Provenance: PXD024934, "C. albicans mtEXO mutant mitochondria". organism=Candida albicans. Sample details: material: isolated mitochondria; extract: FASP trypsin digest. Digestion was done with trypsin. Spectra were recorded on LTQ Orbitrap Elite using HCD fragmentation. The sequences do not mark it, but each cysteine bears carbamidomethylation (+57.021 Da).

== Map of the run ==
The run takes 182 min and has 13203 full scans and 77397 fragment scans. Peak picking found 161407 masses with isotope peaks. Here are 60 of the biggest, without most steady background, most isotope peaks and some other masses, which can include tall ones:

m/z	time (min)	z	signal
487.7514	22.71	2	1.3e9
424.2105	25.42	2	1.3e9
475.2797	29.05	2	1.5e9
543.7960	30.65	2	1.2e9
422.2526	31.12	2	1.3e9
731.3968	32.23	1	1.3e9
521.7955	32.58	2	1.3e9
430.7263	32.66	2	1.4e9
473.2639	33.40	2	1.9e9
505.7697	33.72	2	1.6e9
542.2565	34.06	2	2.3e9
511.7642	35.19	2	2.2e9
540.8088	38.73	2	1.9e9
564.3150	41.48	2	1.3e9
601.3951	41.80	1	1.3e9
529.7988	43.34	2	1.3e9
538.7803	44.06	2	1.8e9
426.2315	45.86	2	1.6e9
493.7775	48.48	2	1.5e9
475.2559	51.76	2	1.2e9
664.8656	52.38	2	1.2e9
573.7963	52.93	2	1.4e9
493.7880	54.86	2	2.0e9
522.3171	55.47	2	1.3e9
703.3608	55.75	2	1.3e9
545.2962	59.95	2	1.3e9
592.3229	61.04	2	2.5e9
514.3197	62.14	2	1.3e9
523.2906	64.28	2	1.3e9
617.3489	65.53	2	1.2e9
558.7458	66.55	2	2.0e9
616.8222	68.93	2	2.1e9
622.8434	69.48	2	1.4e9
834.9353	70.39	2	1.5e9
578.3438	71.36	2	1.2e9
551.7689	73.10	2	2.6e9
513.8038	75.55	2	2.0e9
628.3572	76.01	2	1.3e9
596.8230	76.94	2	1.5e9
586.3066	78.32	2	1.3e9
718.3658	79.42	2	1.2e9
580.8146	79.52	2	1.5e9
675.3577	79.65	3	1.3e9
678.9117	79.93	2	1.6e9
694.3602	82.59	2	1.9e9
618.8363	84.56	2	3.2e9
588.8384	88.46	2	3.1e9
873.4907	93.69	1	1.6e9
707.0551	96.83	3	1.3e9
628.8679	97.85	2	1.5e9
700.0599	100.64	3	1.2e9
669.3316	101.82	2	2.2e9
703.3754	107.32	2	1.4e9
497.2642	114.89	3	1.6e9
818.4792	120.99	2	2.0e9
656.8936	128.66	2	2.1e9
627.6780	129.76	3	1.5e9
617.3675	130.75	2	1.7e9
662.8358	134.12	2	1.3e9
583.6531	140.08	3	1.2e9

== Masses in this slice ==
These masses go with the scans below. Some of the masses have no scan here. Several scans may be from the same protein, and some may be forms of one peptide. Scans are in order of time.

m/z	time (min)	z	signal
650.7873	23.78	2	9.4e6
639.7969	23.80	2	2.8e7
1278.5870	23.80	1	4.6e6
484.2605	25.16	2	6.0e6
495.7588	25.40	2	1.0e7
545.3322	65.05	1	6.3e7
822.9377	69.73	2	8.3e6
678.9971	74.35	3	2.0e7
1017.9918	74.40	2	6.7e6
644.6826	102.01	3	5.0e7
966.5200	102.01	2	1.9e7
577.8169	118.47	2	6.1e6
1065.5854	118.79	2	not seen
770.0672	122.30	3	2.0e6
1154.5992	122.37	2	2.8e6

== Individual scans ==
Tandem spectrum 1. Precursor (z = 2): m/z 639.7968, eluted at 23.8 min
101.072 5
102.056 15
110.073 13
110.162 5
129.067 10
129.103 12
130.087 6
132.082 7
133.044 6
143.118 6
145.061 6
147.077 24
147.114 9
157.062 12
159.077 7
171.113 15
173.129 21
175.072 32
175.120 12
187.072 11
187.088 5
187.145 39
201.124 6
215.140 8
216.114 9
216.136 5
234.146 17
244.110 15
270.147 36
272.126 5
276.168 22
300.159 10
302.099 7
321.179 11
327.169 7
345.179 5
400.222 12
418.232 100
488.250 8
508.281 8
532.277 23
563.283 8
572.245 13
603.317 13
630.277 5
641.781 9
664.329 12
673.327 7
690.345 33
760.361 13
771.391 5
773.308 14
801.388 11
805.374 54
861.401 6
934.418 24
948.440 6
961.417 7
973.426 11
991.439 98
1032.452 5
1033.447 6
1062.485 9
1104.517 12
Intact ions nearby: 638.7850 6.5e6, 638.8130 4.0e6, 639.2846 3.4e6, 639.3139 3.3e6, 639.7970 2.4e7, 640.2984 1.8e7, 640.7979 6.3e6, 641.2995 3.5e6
Matched peaks: y1 = 147.11, y2 = 234.15, y3 = 321.18, y4 = 418.23, y5 = 532.28, y6 = 603.32, y7 = 690.35, y8 = 805.37, y9 = 934.42, y10 = 991.44, y11 = 1104.52, b2 = 175.07, b4 = 345.18, y1-H2O = 129.10, y1-NH3 = 130.09, y2-H2O = 216.14, y4-H2O = 400.22, y10-H2O = 973.43, b2-H2O = 157.06, b3-H2O = 270.15, b4-H2O = 327.17, a2 = 147.08, int(LG-CO) = 143.12, int(SA) = 159.08, int(LG) = 171.11, int(SL-CO) = 173.13, int(GE) = 187.07, int(SL) = 201.12, int(PSS) = 272.13, int(LGE) = 300.16, int(GED) = 302.10, Imm-E = 102.06
Candidates:
1. SSLGEDSANPSSK | confident
Source protein: Coatomer subunit zeta (CAALFM_CR03600CA, Q5A006)

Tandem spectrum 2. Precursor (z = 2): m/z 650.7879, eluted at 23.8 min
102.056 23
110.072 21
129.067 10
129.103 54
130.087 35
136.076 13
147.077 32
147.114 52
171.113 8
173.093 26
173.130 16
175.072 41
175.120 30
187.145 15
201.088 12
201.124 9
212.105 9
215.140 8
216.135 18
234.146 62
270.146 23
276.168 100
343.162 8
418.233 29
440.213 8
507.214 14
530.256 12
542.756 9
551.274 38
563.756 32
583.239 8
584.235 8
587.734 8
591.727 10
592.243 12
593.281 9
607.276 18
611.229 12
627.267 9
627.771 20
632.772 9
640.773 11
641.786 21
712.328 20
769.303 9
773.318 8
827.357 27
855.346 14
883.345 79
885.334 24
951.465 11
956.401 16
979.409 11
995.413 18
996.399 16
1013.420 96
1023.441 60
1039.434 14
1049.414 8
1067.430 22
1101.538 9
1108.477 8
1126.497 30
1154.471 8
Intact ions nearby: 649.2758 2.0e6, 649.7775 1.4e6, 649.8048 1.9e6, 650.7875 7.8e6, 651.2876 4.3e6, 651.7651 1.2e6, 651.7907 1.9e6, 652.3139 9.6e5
Relative to scan 1, this peptide measures about 21.98 Da heavier. Recurring here: that scan's b2, y1, y2 and y4. Shifted by that mass: that scan's y8 to 827.36, y9 to 956.40, y10 to 1013.42, y11 to 1126.50.
Matched peaks: y1 = 147.11, y2 = 234.15, y4 = 418.23, y8 = 827.36, y9 = 956.40, y10 = 1013.42, y10²⁺ = 507.21, y11 = 1126.50, y11²⁺ = 563.76, y12²⁺ = 607.28, b2 = 175.07, b6 = 611.23, b8 = 769.30, b9 = 883.35, b11 = 1067.43, b12 = 1154.47, y1-H2O = 129.10, y1-NH3 = 130.09, y2-H2O = 216.14, y10-H2O = 995.41, y10-NH3 = 996.40, b3-H2O = 270.15, b11-H2O = 1049.41, a2 = 147.08, a6 = 583.24, a9 = 855.35, a11 = 1039.43, prec-H2O²⁺ = 641.79, int(LG) = 171.11, int(SL-CO) = 173.13, int(SL) = 201.12, int(NP) = 212.11, Imm-E = 102.06
Candidates:
1. SSLGEDSANPSSK, carrying a sodium ion in place of a proton (+21.982 Da) at an undetermined site | probable
Source protein: Coatomer subunit zeta (CAALFM_CR03600CA, Q5A006)

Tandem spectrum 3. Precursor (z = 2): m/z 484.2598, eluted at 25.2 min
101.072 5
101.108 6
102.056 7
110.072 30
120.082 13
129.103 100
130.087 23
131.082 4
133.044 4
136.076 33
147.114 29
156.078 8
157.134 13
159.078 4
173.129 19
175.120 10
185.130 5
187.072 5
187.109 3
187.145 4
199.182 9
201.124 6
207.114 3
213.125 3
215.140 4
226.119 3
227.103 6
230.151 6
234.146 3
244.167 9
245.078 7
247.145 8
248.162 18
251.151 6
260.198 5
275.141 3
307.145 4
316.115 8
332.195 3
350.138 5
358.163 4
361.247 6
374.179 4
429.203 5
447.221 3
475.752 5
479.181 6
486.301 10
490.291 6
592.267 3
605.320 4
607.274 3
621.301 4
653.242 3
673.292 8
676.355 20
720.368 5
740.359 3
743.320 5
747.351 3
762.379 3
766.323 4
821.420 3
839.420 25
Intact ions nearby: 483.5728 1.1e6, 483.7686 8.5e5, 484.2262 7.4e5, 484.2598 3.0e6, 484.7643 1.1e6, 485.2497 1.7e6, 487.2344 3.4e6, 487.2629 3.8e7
Matched peaks: y1 = 147.11, y2 = 248.16, y3 = 361.25, y4 = 490.29, y5 = 605.32, y6 = 676.36, y7 = 839.42, b5 = 607.27, b6 = 720.37, y1-H2O = 129.10, y1-NH3 = 130.09, y2-H2O = 230.15, b2-NH3 = 275.14, a1 = 101.11, prec-NH3²⁺ = 475.75, int(ADE) = 316.12, int(YAD) = 350.14, int(DEL) = 358.16, int(ADEL) = 429.20, int(YADE) = 479.18, Imm-E = 102.06, Imm-Y = 136.08
Candidates:
1. KYADELTK | confident
Source protein: U6 snRNA phosphodiesterase (CAALFM_CR08280WA, Q5A371)

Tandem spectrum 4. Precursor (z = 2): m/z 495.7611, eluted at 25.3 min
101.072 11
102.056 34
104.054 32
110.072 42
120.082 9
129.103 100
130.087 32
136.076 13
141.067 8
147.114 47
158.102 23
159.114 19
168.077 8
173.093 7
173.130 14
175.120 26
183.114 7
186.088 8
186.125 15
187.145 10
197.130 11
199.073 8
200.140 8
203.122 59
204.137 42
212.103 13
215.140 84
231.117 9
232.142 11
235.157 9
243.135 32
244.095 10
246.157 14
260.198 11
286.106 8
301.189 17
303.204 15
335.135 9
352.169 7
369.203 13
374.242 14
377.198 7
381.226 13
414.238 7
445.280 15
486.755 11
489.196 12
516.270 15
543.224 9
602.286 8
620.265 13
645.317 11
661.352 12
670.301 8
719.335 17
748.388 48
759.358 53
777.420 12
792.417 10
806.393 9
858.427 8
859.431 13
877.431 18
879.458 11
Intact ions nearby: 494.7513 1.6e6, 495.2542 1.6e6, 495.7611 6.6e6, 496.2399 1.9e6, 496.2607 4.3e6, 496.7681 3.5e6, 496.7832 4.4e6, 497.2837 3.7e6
Matched peaks: y1 = 147.11, y2 = 260.20, y3 = 374.24, y4 = 445.28, y6 = 661.35, y7 = 748.39, y8 = 877.43, b2 = 243.14, y1-H2O = 129.10, y1-NH3 = 130.09, a2 = 215.14, prec-H2O²⁺ = 486.76, Imm-E = 102.06
Candidates:
1. LESSEANIK | confident
Source protein: Uncharacterized protein (CAALFM_CR06290CA, A0A1D8PT68)

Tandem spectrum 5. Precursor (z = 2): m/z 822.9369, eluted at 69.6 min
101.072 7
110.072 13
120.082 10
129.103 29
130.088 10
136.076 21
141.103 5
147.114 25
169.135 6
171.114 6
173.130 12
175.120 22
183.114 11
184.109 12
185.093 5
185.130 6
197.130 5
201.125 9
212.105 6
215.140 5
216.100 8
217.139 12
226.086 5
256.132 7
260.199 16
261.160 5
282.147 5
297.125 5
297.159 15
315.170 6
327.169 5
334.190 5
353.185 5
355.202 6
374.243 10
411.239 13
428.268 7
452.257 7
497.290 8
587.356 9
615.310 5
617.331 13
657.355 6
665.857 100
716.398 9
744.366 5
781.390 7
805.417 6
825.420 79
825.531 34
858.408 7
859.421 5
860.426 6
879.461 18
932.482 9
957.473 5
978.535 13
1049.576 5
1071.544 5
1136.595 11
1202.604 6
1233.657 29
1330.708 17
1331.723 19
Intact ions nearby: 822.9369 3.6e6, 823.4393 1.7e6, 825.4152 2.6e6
Matched peaks: y1 = 147.11, y2 = 260.20, y3 = 374.24, y5 = 587.36, y6 = 716.40, y7 = 879.46, y8 = 978.54, y9 = 1049.58, y10 = 1136.60, y11 = 1233.66, y11²⁺ = 617.33, y12 = 1330.71, y12²⁺ = 665.86, b2 = 201.13, b3 = 315.17, y1-H2O = 129.10, y1-NH3 = 130.09, b2-H2O = 183.11, b3-H2O = 297.16, a2 = 173.13, int(AV) = 171.11, int(NP-CO) = 184.11, int(PS) = 185.09, int(NP) = 212.11, int(TN) = 216.10, int(PSA) = 256.13, int(PPS) = 282.15, int(PPSA) = 353.19, int(PSAV) = 355.20, int(PPSAV) = 452.26, Imm-Y = 136.08
Candidates:
1. VTNPPSAVYENVNLK | confident
Source protein: Coatomer subunit zeta (CAALFM_CR03600CA, Q5A006)

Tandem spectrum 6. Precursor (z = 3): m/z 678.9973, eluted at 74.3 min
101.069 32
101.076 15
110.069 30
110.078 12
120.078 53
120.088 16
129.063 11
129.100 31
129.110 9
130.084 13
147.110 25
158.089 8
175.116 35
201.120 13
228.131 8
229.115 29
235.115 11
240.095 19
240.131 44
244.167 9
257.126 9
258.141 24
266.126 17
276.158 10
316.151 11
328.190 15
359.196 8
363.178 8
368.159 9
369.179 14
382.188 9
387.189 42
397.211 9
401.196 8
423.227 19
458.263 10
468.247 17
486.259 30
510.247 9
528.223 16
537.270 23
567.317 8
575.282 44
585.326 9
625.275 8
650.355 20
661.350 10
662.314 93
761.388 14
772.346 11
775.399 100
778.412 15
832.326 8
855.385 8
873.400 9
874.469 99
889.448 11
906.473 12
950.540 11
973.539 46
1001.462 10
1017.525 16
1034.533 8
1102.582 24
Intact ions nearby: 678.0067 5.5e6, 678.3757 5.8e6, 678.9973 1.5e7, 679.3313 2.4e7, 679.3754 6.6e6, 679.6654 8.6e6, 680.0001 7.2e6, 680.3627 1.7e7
Matched peaks: y2 = 276.16, y3 = 423.23, y4 = 537.27, y5 = 650.36, y6 = 778.41, y7 = 906.47, y8 = 1034.53, b3 = 382.19, b4 = 510.25, b6 = 772.35, b7 = 873.40, b8 = 1001.46, y6-NH3 = 761.39, y7-NH3 = 889.45, b7-H2O = 855.39, int(PHQ) = 363.18, int(HQFD) = 528.22, int(PHQFD) = 625.28
Candidates:
1. FPHQFDTQQQQLNFEK | confident
Source protein: Coatomer subunit zeta (CAALFM_CR03600CA, Q5A006)

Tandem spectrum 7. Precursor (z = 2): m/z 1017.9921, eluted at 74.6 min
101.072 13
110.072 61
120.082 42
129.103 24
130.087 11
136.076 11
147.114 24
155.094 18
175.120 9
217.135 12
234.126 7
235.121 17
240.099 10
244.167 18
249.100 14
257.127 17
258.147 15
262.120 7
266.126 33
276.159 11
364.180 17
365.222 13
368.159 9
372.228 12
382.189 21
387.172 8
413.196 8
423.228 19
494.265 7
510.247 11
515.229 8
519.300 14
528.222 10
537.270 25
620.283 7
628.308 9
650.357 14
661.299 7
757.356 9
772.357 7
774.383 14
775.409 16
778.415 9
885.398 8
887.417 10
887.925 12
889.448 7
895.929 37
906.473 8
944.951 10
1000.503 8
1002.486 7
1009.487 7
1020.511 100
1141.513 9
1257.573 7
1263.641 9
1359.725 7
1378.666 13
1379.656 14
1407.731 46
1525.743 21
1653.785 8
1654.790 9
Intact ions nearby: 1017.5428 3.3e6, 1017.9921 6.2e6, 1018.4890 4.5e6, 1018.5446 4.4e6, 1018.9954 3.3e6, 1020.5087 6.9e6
Same neutral mass as scan 6, in a different charge state and at about the same time. Recurring here: that scan's b4, b6, y2, y3, y4, y5, y6 and y7.
Matched peaks: y1 = 147.11, y2 = 276.16, y3 = 423.23, y4 = 537.27, y5 = 650.36, y6 = 778.42, y7 = 906.47, y10 = 1263.64, y11 = 1378.67, y12 = 1525.74, y13 = 1653.79, y14²⁺ = 895.93, b3 = 382.19, b4 = 510.25, b6 = 772.36, b10 = 1257.57, b15²⁺ = 944.95, y1-H2O = 129.10, y1-NH3 = 130.09, y2-H2O = 258.15, y7-NH3 = 889.45, y14-NH3²⁺ = 887.42, b3-H2O = 364.18, b10-H2O²⁺ = 620.28, a2 = 217.14, prec-NH3²⁺ = 1009.49, int(NF-CO) = 234.13, int(PH) = 235.12, int(QQ) = 257.13, int(NF) = 262.12, int(HQ) = 266.13, int(HQF) = 413.20, int(HQFD) = 528.22, Imm-Q = 101.07, Imm-H = 110.07, Imm-F = 120.08, y14-NH3²⁺ M+1 = 887.93, y13 M+1 = 1654.79
Candidates:
1. FPHQFDTQQQQLNFEK | confident
Source protein: Coatomer subunit zeta (CAALFM_CR03600CA, Q5A006)

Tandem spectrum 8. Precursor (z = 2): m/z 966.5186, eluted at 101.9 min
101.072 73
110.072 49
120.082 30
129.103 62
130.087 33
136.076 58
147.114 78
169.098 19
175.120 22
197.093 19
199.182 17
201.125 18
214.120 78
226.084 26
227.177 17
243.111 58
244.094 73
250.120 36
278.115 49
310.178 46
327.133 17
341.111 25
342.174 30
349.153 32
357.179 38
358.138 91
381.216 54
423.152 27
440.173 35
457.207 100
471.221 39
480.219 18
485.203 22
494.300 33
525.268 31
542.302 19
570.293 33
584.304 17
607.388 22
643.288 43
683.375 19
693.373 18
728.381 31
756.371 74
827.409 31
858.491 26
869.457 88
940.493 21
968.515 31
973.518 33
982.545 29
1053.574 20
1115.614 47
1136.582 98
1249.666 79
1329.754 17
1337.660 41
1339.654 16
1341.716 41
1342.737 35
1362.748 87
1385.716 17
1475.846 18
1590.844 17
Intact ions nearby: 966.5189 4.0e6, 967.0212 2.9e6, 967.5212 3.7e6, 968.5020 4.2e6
Matched peaks: y1 = 147.11, y2 = 310.18, y3 = 381.22, y4 = 494.30, y5 = 607.39, y7 = 858.49, y8 = 973.52, y9 = 1136.58, y10 = 1249.67, y11 = 1362.75, y12 = 1475.85, b2 = 214.12, b4 = 457.21, b5 = 570.29, b6 = 683.38, y1-H2O = 129.10, y1-NH3 = 130.09, b2-NH3 = 197.09, int(IL-CO) = 199.18, int(IL) = 227.18, int(NQ) = 243.11, int(QD) = 244.09, int(QDI) = 357.18, int(NQD) = 358.14, int(NQDI) = 471.22, Imm-Q = 101.07, Imm-H = 110.07, Imm-Y = 136.08
Candidates:
1. VNQDILLYDNHLIAYK | confident
Source protein: Coatomer subunit zeta (CAALFM_CR03600CA, Q5A006)

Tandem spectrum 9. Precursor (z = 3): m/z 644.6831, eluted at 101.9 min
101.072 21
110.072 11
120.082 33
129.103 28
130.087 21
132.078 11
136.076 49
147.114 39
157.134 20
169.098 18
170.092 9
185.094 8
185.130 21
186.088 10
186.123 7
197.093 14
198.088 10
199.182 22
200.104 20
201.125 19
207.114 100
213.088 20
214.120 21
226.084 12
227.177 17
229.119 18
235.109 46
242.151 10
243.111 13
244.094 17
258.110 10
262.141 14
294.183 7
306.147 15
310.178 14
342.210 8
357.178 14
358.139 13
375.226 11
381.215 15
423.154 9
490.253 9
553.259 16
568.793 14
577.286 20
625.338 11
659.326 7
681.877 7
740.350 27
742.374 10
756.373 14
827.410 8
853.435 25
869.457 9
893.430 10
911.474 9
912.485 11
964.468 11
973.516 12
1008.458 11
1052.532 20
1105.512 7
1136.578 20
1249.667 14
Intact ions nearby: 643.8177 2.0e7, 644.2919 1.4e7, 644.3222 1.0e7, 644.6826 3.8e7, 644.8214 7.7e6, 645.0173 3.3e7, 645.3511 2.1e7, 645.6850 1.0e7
The same neutral mass as scan 8, in a different charge state and at about the same time. The peaks in common include that scan's b2, y1, y2, y3, y8, y9 and y10.
Matched peaks: y1 = 147.11, y2 = 310.18, y3 = 381.22, y8 = 973.52, y9 = 1136.58, y9²⁺ = 568.79, y10 = 1249.67, y10²⁺ = 625.34, y11²⁺ = 681.88, b2 = 214.12, y1-H2O = 129.10, y1-NH3 = 130.09, b2-NH3 = 197.09, b5-NH3 = 553.26, a2 = 186.12, int(QDI) = 357.18, int(NQD) = 358.14, Imm-Q = 101.07, Imm-H = 110.07, Imm-Y = 136.08
Candidates:
1. VNQDILLYDNHLIAYK | confident
Source protein: Coatomer subunit zeta (CAALFM_CR03600CA, Q5A006)
Likely co-fragmented peptide: SFAQLYSDLDK [z=2] - b2 = 235.11, y2 = 262.14, b3 = 306.15, y3 = 375.23, y4 = 490.25, y5 = 577.29, y6 = 740.35, y7 = 853.44, y9 = 1052.53

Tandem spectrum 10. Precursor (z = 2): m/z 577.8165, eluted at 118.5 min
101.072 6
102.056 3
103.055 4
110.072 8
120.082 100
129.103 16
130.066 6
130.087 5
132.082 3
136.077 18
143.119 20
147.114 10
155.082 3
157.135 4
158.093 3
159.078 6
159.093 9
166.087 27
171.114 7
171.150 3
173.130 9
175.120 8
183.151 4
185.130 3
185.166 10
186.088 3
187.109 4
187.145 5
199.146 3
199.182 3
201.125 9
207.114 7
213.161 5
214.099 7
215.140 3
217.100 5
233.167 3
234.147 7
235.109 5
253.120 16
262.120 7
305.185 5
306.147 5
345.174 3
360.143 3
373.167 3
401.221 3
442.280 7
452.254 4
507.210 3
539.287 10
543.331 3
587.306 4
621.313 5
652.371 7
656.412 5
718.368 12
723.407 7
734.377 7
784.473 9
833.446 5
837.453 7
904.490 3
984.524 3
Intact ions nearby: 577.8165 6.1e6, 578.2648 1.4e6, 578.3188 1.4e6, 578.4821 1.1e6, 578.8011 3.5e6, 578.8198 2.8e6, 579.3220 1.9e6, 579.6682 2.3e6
Matched peaks: y1 = 147.11, y2 = 234.15, y3 = 305.19, y4 = 452.25, y5 = 539.29, y6 = 652.37, y7 = 723.41, y8 = 837.45, y9 = 984.52, b2 = 171.11, y1-H2O = 129.10, y1-NH3 = 130.09, a2 = 143.12, int(SFA) = 306.15, Imm-F = 120.08
Candidates:
1. GLFNALSFASK | confident
Source protein: Coatomer subunit zeta (CAALFM_CR03600CA, Q5A006)
Likely co-fragmented peptide: KVTEEFVASF [z=2] - y1 = 166.09, y2 = 253.12, b5 = 587.31, b6 = 734.38, b7 = 833.45, b8 = 904.49

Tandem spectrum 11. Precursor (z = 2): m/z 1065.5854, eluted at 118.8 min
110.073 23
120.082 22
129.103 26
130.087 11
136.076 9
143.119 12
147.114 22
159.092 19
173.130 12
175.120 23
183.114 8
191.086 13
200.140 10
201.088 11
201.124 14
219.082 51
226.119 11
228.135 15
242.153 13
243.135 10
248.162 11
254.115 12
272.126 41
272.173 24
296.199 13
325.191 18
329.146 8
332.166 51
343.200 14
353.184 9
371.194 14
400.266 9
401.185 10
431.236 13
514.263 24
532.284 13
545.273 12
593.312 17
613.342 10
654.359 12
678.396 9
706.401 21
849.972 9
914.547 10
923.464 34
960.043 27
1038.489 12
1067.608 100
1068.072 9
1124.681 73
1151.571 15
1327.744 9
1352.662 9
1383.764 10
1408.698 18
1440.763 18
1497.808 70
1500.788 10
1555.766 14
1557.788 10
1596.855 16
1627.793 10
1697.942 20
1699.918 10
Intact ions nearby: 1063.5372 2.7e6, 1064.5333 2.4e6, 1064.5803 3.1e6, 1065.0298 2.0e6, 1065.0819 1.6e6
Matched peaks: y1 = 175.12, y2 = 272.17, y3 = 400.27, y8 = 914.55, y10 = 1124.68, y13 = 1383.76, y14 = 1440.76, y15 = 1497.81, y16 = 1596.86, y17 = 1697.94, b2 = 219.08, b3 = 332.17, b4 = 431.24, b5 = 532.28, b5-H2O = 514.26, b6-H2O = 613.34, a2 = 191.09
Candidates:
1. SMIVTVGGGSDPLSSILNKPR isolated at M+2 | confident
Source protein: U6 snRNA phosphodiesterase (CAALFM_CR08280WA, Q5A371)

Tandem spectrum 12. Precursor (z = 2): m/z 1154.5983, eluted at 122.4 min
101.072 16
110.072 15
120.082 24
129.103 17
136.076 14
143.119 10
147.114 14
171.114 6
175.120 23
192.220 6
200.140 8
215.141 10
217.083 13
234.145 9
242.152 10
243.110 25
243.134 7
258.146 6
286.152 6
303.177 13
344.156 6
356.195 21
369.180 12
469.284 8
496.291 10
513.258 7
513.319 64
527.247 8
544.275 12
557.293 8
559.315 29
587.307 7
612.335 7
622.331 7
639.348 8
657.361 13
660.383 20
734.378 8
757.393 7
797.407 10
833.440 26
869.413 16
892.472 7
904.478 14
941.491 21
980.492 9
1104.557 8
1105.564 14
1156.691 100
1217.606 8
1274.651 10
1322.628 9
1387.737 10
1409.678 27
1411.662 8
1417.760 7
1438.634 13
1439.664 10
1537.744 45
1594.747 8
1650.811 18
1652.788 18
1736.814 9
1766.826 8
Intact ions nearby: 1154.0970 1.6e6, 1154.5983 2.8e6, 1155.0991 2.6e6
Matched peaks: y1 = 175.12, y2 = 303.18, y4 = 513.32, y5 = 660.38, y7 = 892.47, y11 = 1322.63, y12 = 1409.68, y13 = 1537.74, y14 = 1650.81, b5 = 544.28, b6 = 657.36, y2-NH3 = 286.15, y4-NH3 = 496.29, b5-NH3 = 527.25, b6-H2O = 639.35, int(NTQ) = 344.16, int(INQ) = 356.20, Imm-Q = 101.07, Imm-F = 120.08
Candidates:
1. STINQLIQSNTQSTMFPIQR isolated at M+1 | confident
Source protein: Uncharacterized protein (CAALFM_CR06290CA, A0A1D8PT68)

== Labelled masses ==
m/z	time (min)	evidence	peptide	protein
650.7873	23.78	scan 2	SSLGEDSANPSSK + a sodium ion in place of a proton (+21.982 Da) (site open)	Coatomer subunit zeta (Q5A006)
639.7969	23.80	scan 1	SSLGEDSANPSSK	Coatomer subunit zeta (Q5A006)
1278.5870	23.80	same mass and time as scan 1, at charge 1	SSLGEDSANPSSK	Coatomer subunit zeta (Q5A006)
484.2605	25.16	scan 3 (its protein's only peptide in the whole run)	KYADELTK	U6 snRNA phosphodiesterase (Q5A371) (rests on one peptide)
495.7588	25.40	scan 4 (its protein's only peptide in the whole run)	LESSEANIK	Uncharacterized protein (A0A1D8PT68) (rests on one peptide)
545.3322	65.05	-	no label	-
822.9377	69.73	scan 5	VTNPPSAVYENVNLK	Coatomer subunit zeta (Q5A006)
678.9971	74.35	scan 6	FPHQFDTQQQQLNFEK	Coatomer subunit zeta (Q5A006)
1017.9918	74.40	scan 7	FPHQFDTQQQQLNFEK	Coatomer subunit zeta (Q5A006)
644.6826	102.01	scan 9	VNQDILLYDNHLIAYK	Coatomer subunit zeta (Q5A006)
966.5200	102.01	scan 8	VNQDILLYDNHLIAYK	Coatomer subunit zeta (Q5A006)
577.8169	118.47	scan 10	GLFNALSFASK	Coatomer subunit zeta (Q5A006)
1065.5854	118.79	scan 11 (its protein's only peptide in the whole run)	SMIVTVGGGSDPLSSILNKPR isolated at M+2	U6 snRNA phosphodiesterase (Q5A371) (rests on one peptide)
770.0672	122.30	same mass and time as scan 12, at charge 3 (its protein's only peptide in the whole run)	STINQLIQSNTQSTMFPIQR isolated at M+1	Uncharacterized protein (A0A1D8PT68) (rests on one peptide)
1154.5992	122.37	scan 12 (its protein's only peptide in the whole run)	STINQLIQSNTQSTMFPIQR isolated at M+1	Uncharacterized protein (A0A1D8PT68) (rests on one peptide)

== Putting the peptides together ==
- Scans 1, 2, 5, 6, 7, 8, 9 and 10: 5 peptides of Coatomer subunit zeta (CAALFM_CR03600CA, Q5A006). These scans cover residues 30-58, 67-82, 158-172 and 180-190 of its 200 residues.
- Scans 3 and 11: 2 peptides of U6 snRNA phosphodiesterase (CAALFM_CR08280WA, Q5A371). These scans cover residues 197-217 and 253-260 of its 345 residues.
- Scans 4 and 12: 2 peptides of Uncharacterized protein (CAALFM_CR06290CA, A0A1D8PT68). These scans cover residues 42-61 and 269-277 of its 359 residues.